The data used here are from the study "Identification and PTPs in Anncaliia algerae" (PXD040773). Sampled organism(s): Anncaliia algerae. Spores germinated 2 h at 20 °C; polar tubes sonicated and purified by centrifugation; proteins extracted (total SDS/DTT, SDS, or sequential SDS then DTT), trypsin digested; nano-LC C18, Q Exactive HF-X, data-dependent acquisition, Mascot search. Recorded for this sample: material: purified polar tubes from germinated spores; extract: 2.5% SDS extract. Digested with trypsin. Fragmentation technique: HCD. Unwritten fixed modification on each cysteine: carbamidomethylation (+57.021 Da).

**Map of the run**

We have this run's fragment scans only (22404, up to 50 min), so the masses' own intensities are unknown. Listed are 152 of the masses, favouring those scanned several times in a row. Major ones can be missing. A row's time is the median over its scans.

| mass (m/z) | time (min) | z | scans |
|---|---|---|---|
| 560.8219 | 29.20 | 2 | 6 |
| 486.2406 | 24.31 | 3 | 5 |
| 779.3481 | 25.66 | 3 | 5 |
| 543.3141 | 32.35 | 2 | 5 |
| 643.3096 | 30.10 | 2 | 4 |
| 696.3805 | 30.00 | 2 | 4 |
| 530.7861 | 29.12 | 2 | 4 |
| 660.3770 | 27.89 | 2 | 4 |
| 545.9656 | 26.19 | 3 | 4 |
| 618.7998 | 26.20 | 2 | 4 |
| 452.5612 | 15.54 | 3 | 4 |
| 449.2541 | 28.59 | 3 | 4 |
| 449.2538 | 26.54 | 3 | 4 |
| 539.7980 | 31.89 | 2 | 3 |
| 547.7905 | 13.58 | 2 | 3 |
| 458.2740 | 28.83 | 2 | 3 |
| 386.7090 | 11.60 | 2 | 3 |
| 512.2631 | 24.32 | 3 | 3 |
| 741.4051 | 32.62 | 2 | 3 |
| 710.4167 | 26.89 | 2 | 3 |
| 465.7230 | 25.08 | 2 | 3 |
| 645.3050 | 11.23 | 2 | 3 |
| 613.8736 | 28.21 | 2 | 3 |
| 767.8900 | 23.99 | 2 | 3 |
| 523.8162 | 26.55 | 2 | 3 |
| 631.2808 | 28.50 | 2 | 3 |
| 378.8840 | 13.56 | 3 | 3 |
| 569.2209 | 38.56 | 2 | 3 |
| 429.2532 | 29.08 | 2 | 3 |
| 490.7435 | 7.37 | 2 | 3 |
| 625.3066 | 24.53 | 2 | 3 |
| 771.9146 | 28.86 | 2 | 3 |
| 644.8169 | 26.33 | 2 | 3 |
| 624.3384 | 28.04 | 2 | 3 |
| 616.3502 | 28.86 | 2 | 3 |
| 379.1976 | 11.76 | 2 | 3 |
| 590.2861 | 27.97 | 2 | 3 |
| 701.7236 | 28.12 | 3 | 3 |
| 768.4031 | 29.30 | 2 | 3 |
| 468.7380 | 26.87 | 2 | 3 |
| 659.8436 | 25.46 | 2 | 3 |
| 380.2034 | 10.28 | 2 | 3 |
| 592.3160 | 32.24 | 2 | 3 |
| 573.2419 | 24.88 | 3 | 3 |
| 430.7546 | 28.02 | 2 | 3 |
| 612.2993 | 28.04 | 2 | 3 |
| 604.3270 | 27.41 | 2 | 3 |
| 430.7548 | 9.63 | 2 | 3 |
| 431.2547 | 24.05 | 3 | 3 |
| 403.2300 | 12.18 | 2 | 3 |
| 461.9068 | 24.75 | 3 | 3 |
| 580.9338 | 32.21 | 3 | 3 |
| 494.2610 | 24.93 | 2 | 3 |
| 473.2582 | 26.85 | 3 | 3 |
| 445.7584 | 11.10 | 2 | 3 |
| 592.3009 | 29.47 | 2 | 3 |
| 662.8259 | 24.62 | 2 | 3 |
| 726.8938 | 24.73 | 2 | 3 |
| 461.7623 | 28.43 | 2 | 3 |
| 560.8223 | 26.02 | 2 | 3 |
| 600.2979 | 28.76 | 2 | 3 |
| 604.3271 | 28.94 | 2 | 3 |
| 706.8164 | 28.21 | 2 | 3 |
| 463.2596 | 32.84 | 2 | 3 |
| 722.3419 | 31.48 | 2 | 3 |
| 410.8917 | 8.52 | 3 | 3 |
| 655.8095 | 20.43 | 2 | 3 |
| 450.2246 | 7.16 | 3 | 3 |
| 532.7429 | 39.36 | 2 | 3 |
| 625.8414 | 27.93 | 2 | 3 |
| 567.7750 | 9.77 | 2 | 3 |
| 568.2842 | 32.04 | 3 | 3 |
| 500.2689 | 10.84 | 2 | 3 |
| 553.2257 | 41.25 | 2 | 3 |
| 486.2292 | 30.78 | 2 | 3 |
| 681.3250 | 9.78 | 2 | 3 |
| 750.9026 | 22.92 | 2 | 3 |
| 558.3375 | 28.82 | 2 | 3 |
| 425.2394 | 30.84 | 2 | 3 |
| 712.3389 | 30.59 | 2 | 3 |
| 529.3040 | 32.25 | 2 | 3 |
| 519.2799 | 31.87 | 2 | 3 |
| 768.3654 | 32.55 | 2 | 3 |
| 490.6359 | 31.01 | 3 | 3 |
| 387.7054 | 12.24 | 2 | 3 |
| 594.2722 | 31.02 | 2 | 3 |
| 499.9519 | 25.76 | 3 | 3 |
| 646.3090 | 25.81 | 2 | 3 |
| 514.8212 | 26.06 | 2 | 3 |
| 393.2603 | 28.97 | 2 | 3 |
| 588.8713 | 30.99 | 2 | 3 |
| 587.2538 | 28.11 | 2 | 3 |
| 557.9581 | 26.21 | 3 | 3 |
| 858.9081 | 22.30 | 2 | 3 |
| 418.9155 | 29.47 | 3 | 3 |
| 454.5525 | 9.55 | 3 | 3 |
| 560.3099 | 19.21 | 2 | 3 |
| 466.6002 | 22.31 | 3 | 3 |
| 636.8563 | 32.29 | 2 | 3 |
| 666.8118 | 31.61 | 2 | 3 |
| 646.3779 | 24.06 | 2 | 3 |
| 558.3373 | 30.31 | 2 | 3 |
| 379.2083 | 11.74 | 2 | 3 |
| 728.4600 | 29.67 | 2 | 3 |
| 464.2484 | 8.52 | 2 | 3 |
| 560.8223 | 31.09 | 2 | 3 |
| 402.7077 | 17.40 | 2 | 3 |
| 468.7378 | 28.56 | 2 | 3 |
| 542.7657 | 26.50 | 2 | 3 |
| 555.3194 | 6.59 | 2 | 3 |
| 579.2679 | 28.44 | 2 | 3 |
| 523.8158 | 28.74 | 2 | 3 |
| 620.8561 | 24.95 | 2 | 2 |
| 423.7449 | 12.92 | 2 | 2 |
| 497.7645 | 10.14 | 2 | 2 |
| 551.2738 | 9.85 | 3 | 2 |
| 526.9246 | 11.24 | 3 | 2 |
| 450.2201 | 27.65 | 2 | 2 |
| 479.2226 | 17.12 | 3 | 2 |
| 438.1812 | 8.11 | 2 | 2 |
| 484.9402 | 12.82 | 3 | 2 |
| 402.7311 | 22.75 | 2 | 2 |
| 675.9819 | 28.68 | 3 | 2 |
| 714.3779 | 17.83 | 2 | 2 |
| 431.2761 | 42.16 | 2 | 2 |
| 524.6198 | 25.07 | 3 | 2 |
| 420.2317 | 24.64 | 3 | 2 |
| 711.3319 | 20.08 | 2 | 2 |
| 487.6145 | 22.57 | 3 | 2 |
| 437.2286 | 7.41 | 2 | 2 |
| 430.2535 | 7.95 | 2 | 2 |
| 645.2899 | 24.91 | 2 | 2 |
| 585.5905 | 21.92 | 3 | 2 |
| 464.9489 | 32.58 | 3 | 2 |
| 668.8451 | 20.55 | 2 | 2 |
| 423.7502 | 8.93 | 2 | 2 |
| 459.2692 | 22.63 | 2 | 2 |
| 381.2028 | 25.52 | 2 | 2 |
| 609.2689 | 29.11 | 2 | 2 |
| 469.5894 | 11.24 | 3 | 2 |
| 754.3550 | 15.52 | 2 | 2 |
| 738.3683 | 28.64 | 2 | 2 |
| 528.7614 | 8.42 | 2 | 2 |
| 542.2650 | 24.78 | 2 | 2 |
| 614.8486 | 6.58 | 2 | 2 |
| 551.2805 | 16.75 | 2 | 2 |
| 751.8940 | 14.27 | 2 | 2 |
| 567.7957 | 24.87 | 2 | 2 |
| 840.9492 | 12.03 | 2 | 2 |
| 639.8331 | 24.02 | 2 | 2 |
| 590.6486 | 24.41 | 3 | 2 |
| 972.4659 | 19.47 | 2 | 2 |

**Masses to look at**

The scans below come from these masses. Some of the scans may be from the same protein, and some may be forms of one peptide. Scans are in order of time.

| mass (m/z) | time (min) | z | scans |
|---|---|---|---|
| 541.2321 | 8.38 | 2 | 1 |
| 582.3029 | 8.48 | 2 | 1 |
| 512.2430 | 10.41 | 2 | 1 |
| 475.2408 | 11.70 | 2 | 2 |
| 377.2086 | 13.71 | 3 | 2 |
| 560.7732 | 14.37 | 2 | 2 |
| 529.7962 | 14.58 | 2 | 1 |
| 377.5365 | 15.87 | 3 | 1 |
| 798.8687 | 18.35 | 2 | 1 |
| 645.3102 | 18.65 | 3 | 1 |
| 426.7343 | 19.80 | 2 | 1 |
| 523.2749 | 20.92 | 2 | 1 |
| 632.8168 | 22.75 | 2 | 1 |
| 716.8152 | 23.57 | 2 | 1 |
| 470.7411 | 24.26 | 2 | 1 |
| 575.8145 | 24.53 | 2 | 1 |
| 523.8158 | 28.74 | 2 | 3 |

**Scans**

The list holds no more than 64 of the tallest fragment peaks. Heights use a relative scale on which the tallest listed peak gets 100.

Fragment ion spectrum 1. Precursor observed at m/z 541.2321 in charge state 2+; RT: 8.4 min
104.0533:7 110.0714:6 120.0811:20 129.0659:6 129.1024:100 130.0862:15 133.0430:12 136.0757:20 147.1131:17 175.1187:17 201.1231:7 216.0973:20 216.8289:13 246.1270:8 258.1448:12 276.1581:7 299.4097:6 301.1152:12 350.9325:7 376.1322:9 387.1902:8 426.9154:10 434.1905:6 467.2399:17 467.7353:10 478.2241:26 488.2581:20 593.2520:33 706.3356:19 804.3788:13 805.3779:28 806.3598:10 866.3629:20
Top candidate: TNCIDSTDR - 99%
Protein: SAC domain-containing protein (H312_01770, A0A059F0J4)
Matched peaks:
104.0533 7 none
110.0714 6 none
120.0811 20 none
129.0659 6 none
129.1024 100 none
130.0862 15 none
133.0430 12 imm. C(cam)
136.0757 20 none
147.1131 17 none
175.1187 17 y1
201.1231 7 none
216.0973 20 b2
216.8289 13 none
246.1270 8 none
258.1448 12 none
276.1581 7 none
299.4097 6 none
301.1152 12 none
350.9325 7 none
376.1322 9 b3
387.1902 8 none
426.9154 10 none
434.1905 6 none
467.2399 17 none
467.7353 10 none
478.2241 26 y4
488.2581 20 none
593.2520 33 y5
706.3356 19 y6
804.3788 13 none
805.3779 28 none
806.3598 10 none
866.3629 20 y7

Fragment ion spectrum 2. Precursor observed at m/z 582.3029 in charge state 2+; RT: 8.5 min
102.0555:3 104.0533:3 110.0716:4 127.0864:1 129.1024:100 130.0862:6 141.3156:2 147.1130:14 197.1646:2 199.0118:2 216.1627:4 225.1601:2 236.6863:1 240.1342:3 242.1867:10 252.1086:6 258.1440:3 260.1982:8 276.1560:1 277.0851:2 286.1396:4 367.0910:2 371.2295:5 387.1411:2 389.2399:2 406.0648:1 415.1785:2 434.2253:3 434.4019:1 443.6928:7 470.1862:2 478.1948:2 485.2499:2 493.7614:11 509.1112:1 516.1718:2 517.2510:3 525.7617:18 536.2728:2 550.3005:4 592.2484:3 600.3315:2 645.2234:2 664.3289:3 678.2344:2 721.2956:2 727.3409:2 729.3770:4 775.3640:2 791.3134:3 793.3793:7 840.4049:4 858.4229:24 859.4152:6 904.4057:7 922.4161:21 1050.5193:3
Top candidate: IKEEQM[Oxidation]EIK - 99%
Protein: Major facilitator superfamily (MFS) profile domain-containing protein (H312_02578, A0A059EZ85)
Matched peaks:
102.0555 3 imm. E
104.0533 3 imm. M
110.0716 4 none
127.0864 1 none
129.1024 100 y1-H2O
130.0862 6 y1-NH3
141.3156 2 none
147.1130 14 y1
197.1646 2 none
199.0118 2 none
216.1627 4 none
225.1601 2 b2-NH3
236.6863 1 none
240.1342 3 none
242.1867 10 b2
252.1086 6 none
258.1440 3 none
260.1982 8 y2
276.1560 1 none
277.0851 2 none
286.1396 4 none
367.0910 2 none
371.2295 5 b3
387.1411 2 none
389.2399 2 y3
406.0648 1 none
415.1785 2 none
434.2253 3 none
434.4019 1 none
443.6928 7 none
470.1862 2 none
478.1948 2 none
485.2499 2 none
493.7614 11 y8-CH4SO++
509.1112 1 none
516.1718 2 none
517.2510 3 y8-NH3++
525.7617 18 y8++
536.2728 2 y4
550.3005 4 prec-CH4SO++
592.2484 3 none
600.3315 2 y5-CH4SO
645.2234 2 none
664.3289 3 y5
678.2344 2 none
721.2956 2 none
727.3409 2 none
729.3770 4 y6-CH4SO
775.3640 2 b6
791.3134 3 none
793.3793 7 y6
840.4049 4 b7-CH4SO
858.4229 24 y7-CH4SO
859.4152 6 none
904.4057 7 b7
922.4161 21 y7
1050.5193 3 y8

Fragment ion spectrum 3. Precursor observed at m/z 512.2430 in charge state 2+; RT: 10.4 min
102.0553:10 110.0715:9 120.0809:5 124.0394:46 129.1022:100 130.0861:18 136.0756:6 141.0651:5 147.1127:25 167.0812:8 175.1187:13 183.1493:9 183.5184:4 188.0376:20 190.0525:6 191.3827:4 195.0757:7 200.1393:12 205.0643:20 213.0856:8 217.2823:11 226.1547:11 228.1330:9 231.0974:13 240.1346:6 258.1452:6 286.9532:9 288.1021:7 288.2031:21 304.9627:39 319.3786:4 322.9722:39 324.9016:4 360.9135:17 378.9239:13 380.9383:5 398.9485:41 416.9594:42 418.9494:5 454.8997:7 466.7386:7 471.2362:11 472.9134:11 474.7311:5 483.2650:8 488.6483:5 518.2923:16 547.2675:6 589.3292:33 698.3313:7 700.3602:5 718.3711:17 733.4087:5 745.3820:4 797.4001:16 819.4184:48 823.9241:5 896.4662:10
Top candidate: GM[Oxidation]TEATELR - 99%
Protein: Ribosomal protein L30P (H312_02531, A0A059EYW2)
Matched peaks:
102.0553 10 imm. E
110.0715 9 none
120.0809 5 none
124.0394 46 none
129.1022 100 none
130.0861 18 none
136.0756 6 none
141.0651 5 b2-CH4SO
147.1127 25 none
167.0812 8 none
175.1187 13 y1
183.1493 9 none
183.5184 4 none
188.0376 20 none
190.0525 6 none
191.3827 4 none
195.0757 7 none
200.1393 12 none
205.0643 20 b2
213.0856 8 none
217.2823 11 none
226.1547 11 none
228.1330 9 none
231.0974 13 none
240.1346 6 none
258.1452 6 none
286.9532 9 none
288.1021 7 b3-H2O
288.2031 21 y2
304.9627 39 none
319.3786 4 none
322.9722 39 none
324.9016 4 none
360.9135 17 none
378.9239 13 none
380.9383 5 none
398.9485 41 none
416.9594 42 none
418.9494 5 none
454.8997 7 none
466.7386 7 none
471.2362 11 none
472.9134 11 none
474.7311 5 none
483.2650 8 none
488.6483 5 none
518.2923 16 y4
547.2675 6 none
589.3292 33 y5
698.3313 7 none
700.3602 5 y6-H2O
718.3711 17 y6
733.4087 5 none
745.3820 4 none
797.4001 16 none
819.4184 48 y7
823.9241 5 none
896.4662 10 none

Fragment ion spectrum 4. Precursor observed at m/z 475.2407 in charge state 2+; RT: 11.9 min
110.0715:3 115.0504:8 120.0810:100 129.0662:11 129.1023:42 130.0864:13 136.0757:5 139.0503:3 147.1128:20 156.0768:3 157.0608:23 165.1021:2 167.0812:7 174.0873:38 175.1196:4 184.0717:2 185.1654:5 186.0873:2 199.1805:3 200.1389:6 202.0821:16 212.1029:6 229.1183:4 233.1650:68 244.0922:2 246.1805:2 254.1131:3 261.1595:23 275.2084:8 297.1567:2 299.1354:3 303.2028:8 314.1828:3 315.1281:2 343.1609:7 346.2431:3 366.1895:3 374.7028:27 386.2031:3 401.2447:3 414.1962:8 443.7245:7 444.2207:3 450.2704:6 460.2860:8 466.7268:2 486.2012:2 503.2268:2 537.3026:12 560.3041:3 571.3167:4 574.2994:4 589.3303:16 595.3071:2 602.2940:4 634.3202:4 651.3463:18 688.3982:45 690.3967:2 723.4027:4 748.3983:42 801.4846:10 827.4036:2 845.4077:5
Top candidate: NSPNSFGVK - 99%
Protein: Ribosomal protein S7 (H312_01494, A0A059F1P6)
Matched peaks:
110.0715 3 none
115.0504 8 none
120.0810 100 imm. F
129.0662 11 none
129.1023 42 y1-H2O
130.0864 13 y1-NH3
136.0757 5 none
139.0503 3 none
147.1128 20 y1
156.0768 3 none
157.0608 23 none
165.1021 2 none
167.0812 7 none
174.0873 38 a2
175.1196 4 none
184.0717 2 b2-H2O
185.1654 5 none
186.0873 2 none
199.1805 3 none
200.1389 6 none
202.0821 16 b2
212.1029 6 internal PN
229.1183 4 none
233.1650 68 none
244.0922 2 none
246.1805 2 y2
254.1131 3 none
261.1595 23 none
275.2084 8 none
297.1567 2 none
299.1354 3 b3
303.2028 8 y3
314.1828 3 none
315.1281 2 none
343.1609 7 none
346.2431 3 none
366.1895 3 y7-NH3++
374.7028 27 y7++
386.2031 3 none
401.2447 3 none
414.1962 8 none
443.7245 7 none
444.2207 3 none
450.2704 6 y4
460.2860 8 none
466.7268 2 prec-NH3++
486.2012 2 none
503.2268 2 internal PNSFG
537.3026 12 y5
560.3041 3 none
571.3167 4 none
574.2994 4 none
589.3303 16 none
595.3071 2 none
602.2940 4 internal PNSFGV
634.3202 4 y6-NH3
651.3463 18 y6
688.3982 45 none
690.3967 2 none
723.4027 4 none
748.3983 42 y7
801.4846 10 none
827.4036 2 none
845.4077 5 none

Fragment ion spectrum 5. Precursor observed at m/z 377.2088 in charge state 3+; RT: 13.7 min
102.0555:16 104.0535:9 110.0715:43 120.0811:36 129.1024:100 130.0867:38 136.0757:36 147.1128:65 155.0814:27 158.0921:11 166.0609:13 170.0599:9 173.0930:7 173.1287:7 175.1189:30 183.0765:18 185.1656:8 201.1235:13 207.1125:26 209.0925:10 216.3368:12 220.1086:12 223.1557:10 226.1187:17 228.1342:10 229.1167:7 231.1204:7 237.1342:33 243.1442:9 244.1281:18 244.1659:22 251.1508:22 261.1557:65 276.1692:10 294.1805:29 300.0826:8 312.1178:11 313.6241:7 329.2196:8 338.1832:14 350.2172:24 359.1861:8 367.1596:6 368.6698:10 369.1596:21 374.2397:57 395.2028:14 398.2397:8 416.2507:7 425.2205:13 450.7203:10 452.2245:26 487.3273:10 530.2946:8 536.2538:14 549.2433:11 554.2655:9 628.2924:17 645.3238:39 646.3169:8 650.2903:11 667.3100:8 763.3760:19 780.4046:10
Top candidate: IVHLTNGGYR - 99%
Protein: Ricin B lectin domain-containing protein (H312_01201, A0A059F2I6)
Matched peaks:
102.0555 16 none
104.0535 9 none
110.0715 43 imm. H
120.0811 36 none
129.1024 100 none
130.0867 38 none
136.0757 36 imm. Y
147.1128 65 none
155.0814 27 none
158.0921 11 y1-NH3
166.0609 13 none
170.0599 9 none
173.0930 7 none
173.1287 7 none
175.1189 30 y1
183.0765 18 none
185.1656 8 a2
201.1235 13 none
207.1125 26 none
209.0925 10 none
216.3368 12 none
220.1086 12 none
223.1557 10 none
226.1187 17 none
228.1342 10 none
229.1167 7 none
231.1204 7 none
237.1342 33 none
243.1442 9 none
244.1281 18 none
244.1659 22 none
251.1508 22 none
261.1557 65 none
276.1692 10 none
294.1805 29 none
300.0826 8 none
312.1178 11 none
313.6241 7 none
329.2196 8 none
338.1832 14 y2
350.2172 24 b3
359.1861 8 none
367.1596 6 none
368.6698 10 none
369.1596 21 none
374.2397 57 none
395.2028 14 y3
398.2397 8 none
416.2507 7 none
425.2205 13 none
450.7203 10 y8-NH3++
452.2245 26 y4
487.3273 10 none
530.2946 8 none
536.2538 14 none
549.2433 11 y5-NH3
554.2655 9 none
628.2924 17 none
645.3238 39 none
646.3169 8 none
650.2903 11 y6-NH3
667.3100 8 y6
763.3760 19 y7-NH3
780.4046 10 y7

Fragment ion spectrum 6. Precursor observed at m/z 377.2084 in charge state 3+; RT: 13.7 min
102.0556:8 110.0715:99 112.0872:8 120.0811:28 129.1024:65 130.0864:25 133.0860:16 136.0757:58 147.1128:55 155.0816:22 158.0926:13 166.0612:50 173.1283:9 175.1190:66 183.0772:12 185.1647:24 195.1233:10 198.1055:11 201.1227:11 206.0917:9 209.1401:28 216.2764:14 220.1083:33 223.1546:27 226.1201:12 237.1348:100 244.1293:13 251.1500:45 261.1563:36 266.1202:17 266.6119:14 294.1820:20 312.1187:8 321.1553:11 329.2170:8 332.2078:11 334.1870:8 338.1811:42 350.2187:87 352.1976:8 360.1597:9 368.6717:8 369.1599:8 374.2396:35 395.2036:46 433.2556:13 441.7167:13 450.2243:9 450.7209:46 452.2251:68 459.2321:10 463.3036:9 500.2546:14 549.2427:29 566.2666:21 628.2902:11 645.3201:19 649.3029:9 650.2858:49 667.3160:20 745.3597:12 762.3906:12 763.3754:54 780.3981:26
The same precursor as scan 5 and at about the same time. Shared peaks include that scan's b3, y1, y2, y3, y4, y6 and y7.
Top candidate: IVHLTNGGYR - 99%
Protein: Ricin B lectin domain-containing protein (H312_01201, A0A059F2I6)
Matched peaks:
102.0556 8 none
110.0715 99 imm. H
112.0872 8 imm. R-NH3
120.0811 28 none
129.1024 65 none
130.0864 25 none
133.0860 16 none
136.0757 58 imm. Y
147.1128 55 none
155.0816 22 none
158.0926 13 y1-NH3
166.0612 50 none
173.1283 9 none
175.1190 66 y1
183.0772 12 none
185.1647 24 a2
195.1233 10 none
198.1055 11 y3++
201.1227 11 none
206.0917 9 none
209.1401 28 internal VH-CO
216.2764 14 none
220.1083 33 none
223.1546 27 internal HL-CO
226.1201 12 none
237.1348 100 internal VH
244.1293 13 none
251.1500 45 internal HL
261.1563 36 none
266.1202 17 none
266.6119 14 none
294.1820 20 none
312.1187 8 none
321.1553 11 y2-NH3
329.2170 8 none
332.2078 11 b3-H2O
334.1870 8 internal HLT-H2O
338.1811 42 y2
350.2187 87 b3
352.1976 8 internal HLT
360.1597 9 none
368.6717 8 none
369.1599 8 none
374.2396 35 none
395.2036 46 y3
433.2556 13 none
441.7167 13 none
450.2243 9 y8-H2O++
450.7209 46 y8-NH3++
452.2251 68 y4
459.2321 10 y8++
463.3036 9 b4
500.2546 14 y9-NH3++
549.2427 29 y5-NH3
566.2666 21 y5
628.2902 11 none
645.3201 19 none
649.3029 9 y6-H2O
650.2858 49 y6-NH3
667.3160 20 y6
745.3597 12 none
762.3906 12 y7-H2O
763.3754 54 y7-NH3
780.3981 26 y7

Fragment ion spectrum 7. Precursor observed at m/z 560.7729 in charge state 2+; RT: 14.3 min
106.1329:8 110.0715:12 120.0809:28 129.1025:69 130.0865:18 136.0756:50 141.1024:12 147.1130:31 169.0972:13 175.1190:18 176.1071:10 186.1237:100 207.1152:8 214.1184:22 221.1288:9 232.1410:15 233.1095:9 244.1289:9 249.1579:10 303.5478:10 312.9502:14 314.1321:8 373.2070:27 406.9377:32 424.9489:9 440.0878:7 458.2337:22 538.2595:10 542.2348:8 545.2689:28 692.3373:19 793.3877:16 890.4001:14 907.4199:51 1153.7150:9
Top candidate: NVNTFSPEGR - 99%
Protein: Proteasome subunit alpha type (H312_00351, A0A059F4V9)
Matched peaks:
106.1329 8 none
110.0715 12 none
120.0809 28 imm. F
129.1025 69 none
130.0865 18 none
136.0756 50 none
141.1024 12 none
147.1130 31 none
169.0972 13 none
175.1190 18 y1
176.1071 10 none
186.1237 100 a2
207.1152 8 none
214.1184 22 b2
221.1288 9 none
232.1410 15 y2
233.1095 9 none
244.1289 9 none
249.1579 10 none
303.5478 10 none
312.9502 14 none
314.1321 8 internal SPE
373.2070 27 none
406.9377 32 none
424.9489 9 none
440.0878 7 none
458.2337 22 y4
538.2595 10 none
542.2348 8 none
545.2689 28 y5
692.3373 19 y6
793.3877 16 y7
890.4001 14 y8-NH3
907.4199 51 y8
1153.7150 9 none

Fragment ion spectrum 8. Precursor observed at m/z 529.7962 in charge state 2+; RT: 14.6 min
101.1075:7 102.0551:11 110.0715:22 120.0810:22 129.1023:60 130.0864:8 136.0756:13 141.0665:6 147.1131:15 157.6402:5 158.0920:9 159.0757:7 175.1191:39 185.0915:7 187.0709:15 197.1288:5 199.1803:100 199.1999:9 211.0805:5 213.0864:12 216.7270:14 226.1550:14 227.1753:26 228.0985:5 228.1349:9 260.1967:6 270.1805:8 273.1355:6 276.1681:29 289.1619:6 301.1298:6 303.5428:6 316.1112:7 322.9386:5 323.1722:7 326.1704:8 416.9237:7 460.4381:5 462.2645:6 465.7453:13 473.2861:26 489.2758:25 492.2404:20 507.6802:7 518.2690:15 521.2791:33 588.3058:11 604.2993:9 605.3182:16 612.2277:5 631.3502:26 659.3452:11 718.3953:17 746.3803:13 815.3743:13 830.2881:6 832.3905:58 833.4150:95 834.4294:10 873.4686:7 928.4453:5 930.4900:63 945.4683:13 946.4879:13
Top candidate: KPDLLSETR - 99%
Protein: RRM domain-containing protein (H312_00469, A0A059F5C9)
Matched peaks:
101.1075 7 a1
102.0551 11 imm. E
110.0715 22 none
120.0810 22 none
129.1023 60 none
130.0864 8 none
136.0756 13 none
141.0665 6 none
147.1131 15 none
157.6402 5 none
158.0920 9 y1-NH3
159.0757 7 none
175.1191 39 y1
185.0915 7 none
187.0709 15 none
197.1288 5 none
199.1803 100 none
199.1999 9 none
211.0805 5 none
213.0864 12 none
216.7270 14 none
226.1550 14 b2
227.1753 26 none
228.0985 5 none
228.1349 9 none
260.1967 6 none
270.1805 8 none
273.1355 6 none
276.1681 29 y2
289.1619 6 none
301.1298 6 none
303.5428 6 none
316.1112 7 none
322.9386 5 none
323.1722 7 b3-H2O
326.1704 8 internal PDL
416.9237 7 none
460.4381 5 none
462.2645 6 none
465.7453 13 y8++
473.2861 26 none
489.2758 25 none
492.2404 20 y4
507.6802 7 none
518.2690 15 none
521.2791 33 prec-NH3++
588.3058 11 y5-NH3
604.2993 9 none
605.3182 16 y5
612.2277 5 none
631.3502 26 none
659.3452 11 none
718.3953 17 y6
746.3803 13 none
815.3743 13 none
830.2881 6 none
832.3905 58 none
833.4150 95 none
834.4294 10 none
873.4686 7 none
928.4453 5 none
930.4900 63 y8
945.4683 13 none
946.4879 13 none

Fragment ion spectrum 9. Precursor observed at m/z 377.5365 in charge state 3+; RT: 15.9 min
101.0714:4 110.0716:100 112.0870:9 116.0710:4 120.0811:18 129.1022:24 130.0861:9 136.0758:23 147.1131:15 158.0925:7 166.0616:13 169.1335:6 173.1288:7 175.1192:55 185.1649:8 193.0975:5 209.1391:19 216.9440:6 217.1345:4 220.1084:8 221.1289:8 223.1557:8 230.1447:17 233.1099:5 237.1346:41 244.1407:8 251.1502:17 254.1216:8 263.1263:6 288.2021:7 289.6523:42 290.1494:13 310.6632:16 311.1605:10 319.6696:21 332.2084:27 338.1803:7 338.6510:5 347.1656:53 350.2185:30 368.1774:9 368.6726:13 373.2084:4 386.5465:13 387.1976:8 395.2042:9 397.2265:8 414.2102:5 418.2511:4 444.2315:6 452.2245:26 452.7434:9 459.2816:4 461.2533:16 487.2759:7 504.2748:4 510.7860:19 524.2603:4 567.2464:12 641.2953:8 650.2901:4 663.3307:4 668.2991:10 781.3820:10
Against scan 5, the neutral mass is about 0.98 Da heavier. Recurring here: scan 5's b3, y1, y2, y3 and y4. Moved by the same mass: scan 5's y6 to 668.2991, y7 to 781.3820.
Top candidate: IVHLTN[Deamidated]GGYR - 99%
Protein: Ricin B lectin domain-containing protein (H312_01201, A0A059F2I6)
Matched peaks:
101.0714 4 none
110.0716 100 imm. H
112.0870 9 imm. R-NH3
116.0710 4 none
120.0811 18 none
129.1022 24 none
130.0861 9 none
136.0758 23 imm. Y
147.1131 15 none
158.0925 7 y1-NH3
166.0616 13 none
169.1335 6 none
173.1288 7 none
175.1192 55 y1
185.1649 8 a2
193.0975 5 none
209.1391 19 none
216.9440 6 none
217.1345 4 none
220.1084 8 none
221.1289 8 none
223.1557 8 none
230.1447 17 none
233.1099 5 none
237.1346 41 none
244.1407 8 none
251.1502 17 none
254.1216 8 none
263.1263 6 none
288.2021 7 none
289.6523 42 none
290.1494 13 none
310.6632 16 none
311.1605 10 none
319.6696 21 none
332.2084 27 b3-H2O
338.1803 7 y2
338.6510 5 none
347.1656 53 none
350.2185 30 b3
368.1774 9 none
368.6726 13 none
373.2084 4 none
386.5465 13 none
387.1976 8 none
395.2042 9 y3
397.2265 8 none
414.2102 5 none
418.2511 4 none
444.2315 6 none
452.2245 26 y4
452.7434 9 none
459.2816 4 none
461.2533 16 none
487.2759 7 none
504.2748 4 none
510.7860 19 none
524.2603 4 none
567.2464 12 y5
641.2953 8 none
650.2901 4 y6-H2O
663.3307 4 none
668.2991 10 y6
781.3820 10 y7

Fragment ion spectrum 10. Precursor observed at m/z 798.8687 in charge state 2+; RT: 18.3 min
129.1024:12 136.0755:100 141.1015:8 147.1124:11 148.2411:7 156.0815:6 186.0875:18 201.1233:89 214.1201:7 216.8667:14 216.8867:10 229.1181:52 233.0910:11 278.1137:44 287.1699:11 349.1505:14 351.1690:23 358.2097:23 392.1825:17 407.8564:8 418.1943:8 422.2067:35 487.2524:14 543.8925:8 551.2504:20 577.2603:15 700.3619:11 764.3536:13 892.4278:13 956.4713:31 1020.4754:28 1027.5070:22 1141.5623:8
Top candidate: DIYNAGAQNVEAGM[Oxidation]K - 99%
Protein: Major facilitator superfamily (MFS) profile domain-containing protein (H312_02578, A0A059EZ85)
Matched peaks:
129.1024 12 y1-H2O
136.0755 100 imm. Y
141.1015 8 none
147.1124 11 y1
148.2411 7 none
156.0815 6 none
186.0875 18 internal NA
201.1233 89 a2
214.1201 7 internal NV
216.8667 14 none
216.8867 10 none
229.1181 52 b2
233.0910 11 none
278.1137 44 internal YN
287.1699 11 y3-CH4SO
349.1505 14 internal YNA
351.1690 23 y3
358.2097 23 y4-CH4SO
392.1825 17 b3
407.8564 8 none
418.1943 8 none
422.2067 35 y4
487.2524 14 y5-CH4SO
543.8925 8 none
551.2504 20 y5
577.2603 15 b5
700.3619 11 y7-CH4SO
764.3536 13 y7
892.4278 13 none
956.4713 31 none
1020.4754 28 y10
1027.5070 22 none
1141.5623 8 y12-CH4SO

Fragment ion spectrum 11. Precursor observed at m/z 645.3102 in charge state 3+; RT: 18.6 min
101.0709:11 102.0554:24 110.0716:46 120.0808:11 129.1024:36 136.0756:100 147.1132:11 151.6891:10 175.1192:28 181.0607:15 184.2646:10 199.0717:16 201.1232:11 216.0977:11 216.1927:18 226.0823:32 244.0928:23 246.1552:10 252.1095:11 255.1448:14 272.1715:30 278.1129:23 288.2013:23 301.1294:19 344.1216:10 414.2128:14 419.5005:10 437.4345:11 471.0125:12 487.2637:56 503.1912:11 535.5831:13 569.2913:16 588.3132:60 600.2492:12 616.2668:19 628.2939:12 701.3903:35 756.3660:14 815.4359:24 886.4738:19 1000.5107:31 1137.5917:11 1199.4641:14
Top candidate: ENYNLYHNANLTTNPR - 99%
Protein: RRM domain-containing protein (H312_00469, A0A059F5C9)
Matched peaks:
101.0709 11 none
102.0554 24 a1
110.0716 46 imm. H
120.0808 11 none
129.1024 36 none
136.0756 100 imm. Y
147.1132 11 none
151.6891 10 none
175.1192 28 y1
181.0607 15 none
184.2646 10 none
199.0717 16 none
201.1232 11 none
216.0977 11 a2
216.1927 18 none
226.0823 32 b2-H2O
244.0928 23 b2
246.1552 10 none
252.1095 11 internal HN
255.1448 14 y2-NH3
272.1715 30 y2
278.1129 23 internal NY
288.2013 23 none
301.1294 19 internal YH
344.1216 10 none
414.2128 14 internal LYH
419.5005 10 none
437.4345 11 none
471.0125 12 none
487.2637 56 y4
503.1912 11 b4-H2O
535.5831 13 none
569.2913 16 y10++
588.3132 60 y5
600.2492 12 none
616.2668 19 b5-H2O
628.2939 12 none
701.3903 35 y6
756.3660 14 none
815.4359 24 y7
886.4738 19 y8
1000.5107 31 y9
1137.5917 11 none
1199.4641 14 none

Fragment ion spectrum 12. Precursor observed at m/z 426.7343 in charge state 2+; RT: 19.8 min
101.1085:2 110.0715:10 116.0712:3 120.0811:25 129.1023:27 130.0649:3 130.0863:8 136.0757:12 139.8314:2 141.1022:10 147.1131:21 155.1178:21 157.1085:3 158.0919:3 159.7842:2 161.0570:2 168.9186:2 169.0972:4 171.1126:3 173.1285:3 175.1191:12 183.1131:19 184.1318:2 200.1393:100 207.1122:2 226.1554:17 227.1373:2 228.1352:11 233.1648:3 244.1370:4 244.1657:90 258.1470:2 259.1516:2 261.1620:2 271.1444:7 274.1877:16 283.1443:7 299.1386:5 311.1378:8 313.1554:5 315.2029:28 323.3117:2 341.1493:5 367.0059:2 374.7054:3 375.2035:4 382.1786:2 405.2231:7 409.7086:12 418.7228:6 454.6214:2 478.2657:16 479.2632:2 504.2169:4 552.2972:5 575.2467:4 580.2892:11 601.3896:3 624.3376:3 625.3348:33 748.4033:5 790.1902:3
Top candidate: NIFYAPK - 75%; none of these - 25%
Protein: Ribosomal protein L30P (H312_02531, A0A059EYW2), if the peptide is right
Matched peaks:
101.1085 2 imm. K
110.0715 10 none
116.0712 3 none
120.0811 25 imm. F
129.1023 27 y1-H2O
130.0649 3 none
130.0863 8 y1-NH3
136.0757 12 imm. Y
139.8314 2 none
141.1022 10 internal AP-CO
147.1131 21 y1
155.1178 21 none
157.1085 3 none
158.0919 3 none
159.7842 2 none
161.0570 2 none
168.9186 2 none
169.0972 4 internal AP
171.1126 3 none
173.1285 3 none
175.1191 12 none
183.1131 19 none
184.1318 2 none
200.1393 100 a2
207.1122 2 none
226.1554 17 y2-H2O
227.1373 2 y2-NH3
228.1352 11 b2
233.1648 3 internal IF-CO
244.1370 4 none
244.1657 90 y2
258.1470 2 none
259.1516 2 none
261.1620 2 internal IF
271.1444 7 none
274.1877 16 none
283.1443 7 internal FY-CO
299.1386 5 none
311.1378 8 internal FY
313.1554 5 none
315.2029 28 y3
323.3117 2 none
341.1493 5 none
367.0059 2 none
374.7054 3 none
375.2035 4 b3
382.1786 2 internal FYA
405.2231 7 none
409.7086 12 none
418.7228 6 none
454.6214 2 none
478.2657 16 y4
479.2632 2 none
504.2169 4 none
552.2972 5 none
575.2467 4 none
580.2892 11 none
601.3896 3 none
624.3376 3 none
625.3348 33 y5
748.4033 5 none
790.1902 3 none

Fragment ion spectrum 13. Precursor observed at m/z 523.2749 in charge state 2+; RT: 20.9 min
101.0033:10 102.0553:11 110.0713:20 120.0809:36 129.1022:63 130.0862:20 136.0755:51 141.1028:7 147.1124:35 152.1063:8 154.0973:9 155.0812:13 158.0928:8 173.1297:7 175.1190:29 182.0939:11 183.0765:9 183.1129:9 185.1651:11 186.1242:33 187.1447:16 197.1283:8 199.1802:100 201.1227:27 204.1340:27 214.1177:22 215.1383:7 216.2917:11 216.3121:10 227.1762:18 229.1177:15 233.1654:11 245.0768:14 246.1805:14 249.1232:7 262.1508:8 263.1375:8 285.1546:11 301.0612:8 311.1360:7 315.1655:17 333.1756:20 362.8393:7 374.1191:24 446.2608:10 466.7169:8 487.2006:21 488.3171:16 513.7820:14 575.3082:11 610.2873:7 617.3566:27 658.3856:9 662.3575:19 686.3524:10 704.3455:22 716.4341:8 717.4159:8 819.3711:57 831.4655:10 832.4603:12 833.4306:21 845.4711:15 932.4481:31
Top candidate: ILDEELEGK - 99%
Protein: Uncharacterized protein (H312_00431, A0A059F597)
Matched peaks:
101.0033 10 none
102.0553 11 imm. E
110.0713 20 none
120.0809 36 none
129.1022 63 y1-H2O
130.0862 20 y1-NH3
136.0755 51 none
141.1028 7 none
147.1124 35 y1
152.1063 8 none
154.0973 9 none
155.0812 13 none
158.0928 8 none
173.1297 7 none
175.1190 29 none
182.0939 11 none
183.0765 9 none
183.1129 9 none
185.1651 11 none
186.1242 33 y2-H2O
187.1447 16 none
197.1283 8 none
199.1802 100 a2
201.1227 27 none
204.1340 27 y2
214.1177 22 none
215.1383 7 none
216.2917 11 none
216.3121 10 none
227.1762 18 b2
229.1177 15 none
233.1654 11 none
245.0768 14 none
246.1805 14 none
249.1232 7 none
262.1508 8 none
263.1375 8 none
285.1546 11 none
301.0612 8 none
311.1360 7 none
315.1655 17 y3-H2O
333.1756 20 y3
362.8393 7 none
374.1191 24 internal DEE
446.2608 10 y4
466.7169 8 none
487.2006 21 internal LDEE
488.3171 16 none
513.7820 14 none
575.3082 11 y5
610.2873 7 none
617.3566 27 none
658.3856 9 none
662.3575 19 none
686.3524 10 none
704.3455 22 y6
716.4341 8 none
717.4159 8 none
819.3711 57 y7
831.4655 10 none
832.4603 12 none
833.4306 21 none
845.4711 15 none
932.4481 31 y8

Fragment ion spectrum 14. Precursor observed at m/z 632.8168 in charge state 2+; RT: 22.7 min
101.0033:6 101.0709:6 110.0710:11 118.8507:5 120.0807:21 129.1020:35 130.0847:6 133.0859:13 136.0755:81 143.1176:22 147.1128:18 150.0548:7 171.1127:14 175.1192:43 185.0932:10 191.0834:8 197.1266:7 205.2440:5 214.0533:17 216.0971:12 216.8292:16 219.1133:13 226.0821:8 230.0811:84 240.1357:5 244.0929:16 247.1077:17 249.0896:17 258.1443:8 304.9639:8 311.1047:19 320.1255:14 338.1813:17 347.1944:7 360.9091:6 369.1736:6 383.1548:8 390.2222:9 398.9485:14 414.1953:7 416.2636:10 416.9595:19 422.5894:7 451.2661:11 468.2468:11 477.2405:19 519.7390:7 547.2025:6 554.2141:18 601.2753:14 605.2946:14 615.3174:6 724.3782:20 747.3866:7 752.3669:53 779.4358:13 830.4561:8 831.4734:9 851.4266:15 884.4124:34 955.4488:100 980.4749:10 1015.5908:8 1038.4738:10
Top candidate: GLNEVFQSTNR - 95%
Protein: V-type ATPase, D subunit (H312_00372, A0A059F4C0)
Matched peaks:
101.0033 6 none
101.0709 6 imm. Q
110.0710 11 none
118.8507 5 none
120.0807 21 imm. F
129.1020 35 none
130.0847 6 none
133.0859 13 none
136.0755 81 none
143.1176 22 a2
147.1128 18 none
150.0548 7 none
171.1127 14 b2
175.1192 43 y1
185.0932 10 none
191.0834 8 none
197.1266 7 none
205.2440 5 none
214.0533 17 none
216.0971 12 none
216.8292 16 none
219.1133 13 none
226.0821 8 none
230.0811 84 none
240.1357 5 none
244.0929 16 none
247.1077 17 none
249.0896 17 none
258.1443 8 none
304.9639 8 none
311.1047 19 none
320.1255 14 none
338.1813 17 none
347.1944 7 none
360.9091 6 none
369.1736 6 none
383.1548 8 none
390.2222 9 none
398.9485 14 none
414.1953 7 b4
416.2636 10 none
416.9595 19 none
422.5894 7 none
451.2661 11 none
468.2468 11 none
477.2405 19 y4
519.7390 7 none
547.2025 6 none
554.2141 18 none
601.2753 14 none
605.2946 14 y5
615.3174 6 none
724.3782 20 none
747.3866 7 none
752.3669 53 y6
779.4358 13 none
830.4561 8 none
831.4734 9 none
851.4266 15 y7
884.4124 34 none
955.4488 100 none
980.4749 10 y8
1015.5908 8 none
1038.4738 10 none

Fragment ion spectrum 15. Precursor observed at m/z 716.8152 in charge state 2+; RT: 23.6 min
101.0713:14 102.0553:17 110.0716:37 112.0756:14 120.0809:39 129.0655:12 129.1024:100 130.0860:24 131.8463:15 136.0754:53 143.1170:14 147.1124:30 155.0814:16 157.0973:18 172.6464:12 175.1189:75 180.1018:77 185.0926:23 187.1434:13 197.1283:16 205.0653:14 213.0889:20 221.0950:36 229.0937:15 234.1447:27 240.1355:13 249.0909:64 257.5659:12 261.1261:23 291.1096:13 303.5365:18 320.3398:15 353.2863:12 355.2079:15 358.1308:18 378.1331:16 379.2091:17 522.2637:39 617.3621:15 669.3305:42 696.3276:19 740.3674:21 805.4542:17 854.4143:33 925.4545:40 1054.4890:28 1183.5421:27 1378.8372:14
Top candidate: M[Oxidation]TEEANAFFAER picked at isotope +1 - 99%
Protein: Ribosomal protein L30P (H312_02531, A0A059EYW2)
Matched peaks:
101.0713 14 none
102.0553 17 imm. E
110.0716 37 none
112.0756 14 none
120.0809 39 imm. F
129.0655 12 none
129.1024 100 none
130.0860 24 none
131.8463 15 none
136.0754 53 none
143.1170 14 none
147.1124 30 none
155.0814 16 none
157.0973 18 none
172.6464 12 none
175.1189 75 y1
180.1018 77 none
185.0926 23 b2-CH4SO
187.1434 13 none
197.1283 16 none
205.0653 14 none
213.0889 20 none
221.0950 36 a2
229.0937 15 none
234.1447 27 none
240.1355 13 none
249.0909 64 b2
257.5659 12 none
261.1261 23 none
291.1096 13 none
303.5365 18 none
320.3398 15 none
353.2863 12 none
355.2079 15 none
358.1308 18 none
378.1331 16 b3
379.2091 17 none
522.2637 39 y4
617.3621 15 none
669.3305 42 y5
696.3276 19 none
740.3674 21 y6
805.4542 17 none
854.4143 33 y7
925.4545 40 y8
1054.4890 28 y9
1183.5421 27 y10
1378.8372 14 none

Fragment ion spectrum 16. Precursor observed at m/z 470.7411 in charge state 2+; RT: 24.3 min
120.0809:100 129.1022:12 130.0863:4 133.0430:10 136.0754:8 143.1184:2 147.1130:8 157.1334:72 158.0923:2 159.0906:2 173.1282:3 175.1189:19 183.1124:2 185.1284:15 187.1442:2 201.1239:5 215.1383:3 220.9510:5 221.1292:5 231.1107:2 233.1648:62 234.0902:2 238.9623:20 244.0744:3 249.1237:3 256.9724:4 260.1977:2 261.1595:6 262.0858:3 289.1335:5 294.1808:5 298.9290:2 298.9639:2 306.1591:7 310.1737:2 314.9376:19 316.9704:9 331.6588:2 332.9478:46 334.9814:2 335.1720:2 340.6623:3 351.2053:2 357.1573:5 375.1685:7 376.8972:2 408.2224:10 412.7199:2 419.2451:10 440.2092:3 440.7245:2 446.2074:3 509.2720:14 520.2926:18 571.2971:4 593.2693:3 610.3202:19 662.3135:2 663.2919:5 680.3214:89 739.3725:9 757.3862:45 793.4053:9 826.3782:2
Top candidate: FICTLMR - 95%
Protein: Ribosomal protein S7 (H312_01494, A0A059F1P6)
Matched peaks:
120.0809 100 imm. F
129.1022 12 none
130.0863 4 none
133.0430 10 imm. C(cam)
136.0754 8 none
143.1184 2 none
147.1130 8 none
157.1334 72 none
158.0923 2 y1-NH3
159.0906 2 none
173.1282 3 none
175.1189 19 y1
183.1124 2 none
185.1284 15 none
187.1442 2 internal TL-CO
201.1239 5 none
215.1383 3 internal TL
220.9510 5 none
221.1292 5 none
231.1107 2 none
233.1648 62 a2
234.0902 2 internal CT-CO
238.9623 20 none
244.0744 3 internal CT-H2O
249.1237 3 none
256.9724 4 none
260.1977 2 none
261.1595 6 b2
262.0858 3 internal CT
289.1335 5 y2-NH3
294.1808 5 none
298.9290 2 none
298.9639 2 none
306.1591 7 y2
310.1737 2 none
314.9376 19 none
316.9704 9 none
331.6588 2 y5-H2O++
332.9478 46 none
334.9814 2 none
335.1720 2 none
340.6623 3 y5++
351.2053 2 none
357.1573 5 internal ICT-H2O
375.1685 7 internal ICT
376.8972 2 none
408.2224 10 none
412.7199 2 none
419.2451 10 y3
440.2092 3 none
440.7245 2 none
446.2074 3 none
509.2720 14 none
520.2926 18 y4
571.2971 4 none
593.2693 3 none
610.3202 19 none
662.3135 2 y5-H2O
663.2919 5 y5-NH3
680.3214 89 y5
739.3725 9 none
757.3862 45 none
793.4053 9 y6
826.3782 2 none

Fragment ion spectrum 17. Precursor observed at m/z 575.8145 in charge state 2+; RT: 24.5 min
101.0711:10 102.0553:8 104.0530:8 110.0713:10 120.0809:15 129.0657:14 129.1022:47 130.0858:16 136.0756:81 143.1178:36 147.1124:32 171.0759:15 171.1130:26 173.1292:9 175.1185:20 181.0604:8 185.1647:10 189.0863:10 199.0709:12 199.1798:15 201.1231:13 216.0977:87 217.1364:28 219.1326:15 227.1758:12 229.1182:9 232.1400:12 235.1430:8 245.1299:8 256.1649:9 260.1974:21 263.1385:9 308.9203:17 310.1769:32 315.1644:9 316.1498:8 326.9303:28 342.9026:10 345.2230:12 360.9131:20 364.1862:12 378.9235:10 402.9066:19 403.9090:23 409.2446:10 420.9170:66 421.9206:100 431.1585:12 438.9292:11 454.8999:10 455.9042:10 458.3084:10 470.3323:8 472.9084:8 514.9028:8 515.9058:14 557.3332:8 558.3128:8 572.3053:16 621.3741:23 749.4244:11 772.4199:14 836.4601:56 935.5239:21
Top candidate: TNVSQYIIGR - 99%
Protein: SAC domain-containing protein (H312_01770, A0A059F0J4)
Matched peaks:
101.0711 10 imm. Q
102.0553 8 none
104.0530 8 none
110.0713 10 none
120.0809 15 none
129.0657 14 none
129.1022 47 none
130.0858 16 none
136.0756 81 imm. Y
143.1178 36 none
147.1124 32 none
171.0759 15 none
171.1130 26 none
173.1292 9 none
175.1185 20 y1
181.0604 8 none
185.1647 10 none
189.0863 10 none
199.0709 12 b2-NH3
199.1798 15 none
201.1231 13 none
216.0977 87 b2
217.1364 28 none
219.1326 15 none
227.1758 12 none
229.1182 9 none
232.1400 12 y2
235.1430 8 none
245.1299 8 none
256.1649 9 none
260.1974 21 none
263.1385 9 none
308.9203 17 none
310.1769 32 none
315.1644 9 b3
316.1498 8 none
326.9303 28 none
342.9026 10 none
345.2230 12 y3
360.9131 20 none
364.1862 12 none
378.9235 10 none
402.9066 19 none
403.9090 23 none
409.2446 10 none
420.9170 66 none
421.9206 100 none
431.1585 12 none
438.9292 11 none
454.8999 10 none
455.9042 10 none
458.3084 10 y4
470.3323 8 none
472.9084 8 none
514.9028 8 none
515.9058 14 none
557.3332 8 none
558.3128 8 none
572.3053 16 none
621.3741 23 y5
749.4244 11 y6
772.4199 14 none
836.4601 56 y7
935.5239 21 y8

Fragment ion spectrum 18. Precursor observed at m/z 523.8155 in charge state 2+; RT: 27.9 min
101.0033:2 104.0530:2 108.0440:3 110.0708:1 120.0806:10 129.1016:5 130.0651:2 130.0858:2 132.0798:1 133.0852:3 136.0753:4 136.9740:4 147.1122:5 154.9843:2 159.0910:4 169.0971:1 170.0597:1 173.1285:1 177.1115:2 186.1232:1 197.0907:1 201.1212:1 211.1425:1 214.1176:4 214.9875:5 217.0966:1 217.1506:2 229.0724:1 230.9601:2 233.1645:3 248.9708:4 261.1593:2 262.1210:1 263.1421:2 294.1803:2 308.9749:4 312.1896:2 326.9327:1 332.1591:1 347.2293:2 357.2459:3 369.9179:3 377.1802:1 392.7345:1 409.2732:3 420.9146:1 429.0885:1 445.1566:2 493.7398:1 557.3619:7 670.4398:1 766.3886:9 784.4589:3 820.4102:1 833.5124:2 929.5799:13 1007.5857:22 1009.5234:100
Top candidate: VNYIPITVK - 90%
Protein: Proteasome subunit beta (H312_02979, A0A059EX83)
Matched peaks:
101.0033 2 none
104.0530 2 none
108.0440 3 none
110.0708 1 none
120.0806 10 none
129.1016 5 y1-H2O
130.0651 2 none
130.0858 2 y1-NH3
132.0798 1 none
133.0852 3 none
136.0753 4 imm. Y
136.9740 4 none
147.1122 5 y1
154.9843 2 none
159.0910 4 none
169.0971 1 none
170.0597 1 none
173.1285 1 none
177.1115 2 none
186.1232 1 a2
197.0907 1 b2-NH3
201.1212 1 none
211.1425 1 none
214.1176 4 b2
214.9875 5 none
217.0966 1 none
217.1506 2 none
229.0724 1 none
230.9601 2 none
233.1645 3 none
248.9708 4 none
261.1593 2 none
262.1210 1 none
263.1421 2 none
294.1803 2 none
308.9749 4 none
312.1896 2 none
326.9327 1 none
332.1591 1 none
347.2293 2 y3
357.2459 3 none
369.9179 3 none
377.1802 1 b3
392.7345 1 none
409.2732 3 none
420.9146 1 none
429.0885 1 none
445.1566 2 none
493.7398 1 none
557.3619 7 y5
670.4398 1 y6
766.3886 9 none
784.4589 3 none
820.4102 1 none
833.5124 2 y7
929.5799 13 none
1007.5857 22 none
1009.5234 100 none

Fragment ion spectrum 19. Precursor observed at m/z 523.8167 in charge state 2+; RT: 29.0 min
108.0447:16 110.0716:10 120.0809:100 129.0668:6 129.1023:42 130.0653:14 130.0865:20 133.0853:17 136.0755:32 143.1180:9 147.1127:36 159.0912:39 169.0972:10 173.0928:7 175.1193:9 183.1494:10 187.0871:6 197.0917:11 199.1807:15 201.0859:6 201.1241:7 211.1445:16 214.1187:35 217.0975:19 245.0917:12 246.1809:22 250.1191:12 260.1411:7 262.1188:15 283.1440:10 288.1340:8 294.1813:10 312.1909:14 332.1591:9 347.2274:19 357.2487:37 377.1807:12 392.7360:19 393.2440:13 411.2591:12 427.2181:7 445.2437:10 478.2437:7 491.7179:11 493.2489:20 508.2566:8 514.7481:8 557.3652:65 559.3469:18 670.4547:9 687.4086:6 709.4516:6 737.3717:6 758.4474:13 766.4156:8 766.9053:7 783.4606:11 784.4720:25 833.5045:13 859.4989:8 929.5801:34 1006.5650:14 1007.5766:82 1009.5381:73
The same precursor as scan 18. Shared peaks include that scan's b2, b3, y1, y3, y5, y6 and y7.
Top candidate: VNYIPITVK - 99%
Protein: Proteasome subunit beta (H312_02979, A0A059EX83)
Matched peaks:
108.0447 16 none
110.0716 10 none
120.0809 100 none
129.0668 6 none
129.1023 42 y1-H2O
130.0653 14 none
130.0865 20 y1-NH3
133.0853 17 none
136.0755 32 imm. Y
143.1180 9 none
147.1127 36 y1
159.0912 39 none
169.0972 10 none
173.0928 7 none
175.1193 9 none
183.1494 10 none
187.0871 6 none
197.0917 11 b2-NH3
199.1807 15 none
201.0859 6 none
201.1241 7 none
211.1445 16 none
214.1187 35 b2
217.0975 19 none
245.0917 12 none
246.1809 22 y2
250.1191 12 none
260.1411 7 none
262.1188 15 none
283.1440 10 none
288.1340 8 none
294.1813 10 internal PIT-H2O
312.1909 14 internal PIT
332.1591 9 none
347.2274 19 y3
357.2487 37 none
377.1807 12 b3
392.7360 19 none
393.2440 13 none
411.2591 12 internal PITV
427.2181 7 none
445.2437 10 none
478.2437 7 none
491.7179 11 none
493.2489 20 none
508.2566 8 none
514.7481 8 none
557.3652 65 y5
559.3469 18 none
670.4547 9 y6
687.4086 6 none
709.4516 6 none
737.3717 6 none
758.4474 13 none
766.4156 8 none
766.9053 7 none
783.4606 11 none
784.4720 25 none
833.5045 13 y7
859.4989 8 none
929.5801 34 none
1006.5650 14 none
1007.5766 82 none
1009.5381 73 none

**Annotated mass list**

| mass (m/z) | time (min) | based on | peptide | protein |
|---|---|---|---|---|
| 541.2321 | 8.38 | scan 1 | TNCIDSTDR | SAC domain-containing protein (A0A059F0J4) |
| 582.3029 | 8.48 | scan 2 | IKEEQM[Oxidation]EIK | Major facilitator superfamily (MFS) profile domain-containing protein (A0A059EZ85) |
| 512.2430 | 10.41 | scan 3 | GM[Oxidation]TEATELR | Ribosomal protein L30P (A0A059EYW2) |
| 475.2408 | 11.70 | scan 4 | NSPNSFGVK | Ribosomal protein S7 (A0A059F1P6) |
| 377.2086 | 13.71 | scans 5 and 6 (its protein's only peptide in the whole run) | IVHLTNGGYR | Ricin B lectin domain-containing protein (A0A059F2I6) (rests on one peptide) |
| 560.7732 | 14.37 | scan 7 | NVNTFSPEGR | Proteasome subunit alpha type (A0A059F4V9) |
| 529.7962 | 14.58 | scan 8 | KPDLLSETR | RRM domain-containing protein (A0A059F5C9) |
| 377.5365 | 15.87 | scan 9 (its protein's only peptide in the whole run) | IVHLTN[Deamidated]GGYR | Ricin B lectin domain-containing protein (A0A059F2I6) (rests on one peptide) |
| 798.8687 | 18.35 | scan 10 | DIYNAGAQNVEAGM[Oxidation]K | Major facilitator superfamily (MFS) profile domain-containing protein (A0A059EZ85) |
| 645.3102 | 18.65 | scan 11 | ENYNLYHNANLTTNPR | RRM domain-containing protein (A0A059F5C9) |
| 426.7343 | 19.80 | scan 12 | NIFYAPK (uncertain) | Ribosomal protein L30P (A0A059EYW2), if the peptide is right |
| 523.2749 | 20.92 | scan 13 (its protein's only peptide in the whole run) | ILDEELEGK | Uncharacterized protein (A0A059F597) (rests on one peptide) |
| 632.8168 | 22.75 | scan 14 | GLNEVFQSTNR | V-type ATPase, D subunit (A0A059F4C0) |
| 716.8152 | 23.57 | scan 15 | M[Oxidation]TEEANAFFAER picked at isotope +1 | Ribosomal protein L30P (A0A059EYW2) |
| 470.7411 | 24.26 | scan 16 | FICTLMR | Ribosomal protein S7 (A0A059F1P6) |
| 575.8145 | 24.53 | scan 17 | TNVSQYIIGR | SAC domain-containing protein (A0A059F0J4) |
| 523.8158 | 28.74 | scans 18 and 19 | VNYIPITVK | Proteasome subunit beta (A0A059EX83) |

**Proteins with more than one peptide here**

- Scans 1 and 17: 2 peptides of SAC domain-containing protein (H312_01770, A0A059F0J4). These scans cover residues 350-368 of its 527 residues.
- Scans 2 and 10: 2 peptides of Major facilitator superfamily (MFS) profile domain-containing protein (H312_02578, A0A059EZ85). These scans cover residues 6-14 and 53-67 of its 416 residues.
- Scans 3 and 15: 2 peptides of Ribosomal protein L30P (H312_02531, A0A059EYW2). These scans cover residues 6-14 and 24-35 of its 240 residues. Scan 12 may belong here too.
- Scans 4 and 16: 2 peptides of Ribosomal protein S7 (H312_01494, A0A059F1P6). These scans cover residues 63-69 and 174-182 of its 195 residues.
- Scans 8 and 11: 2 peptides of RRM domain-containing protein (H312_00469, A0A059F5C9). These scans cover residues 380-395 and 403-411 of its 485 residues.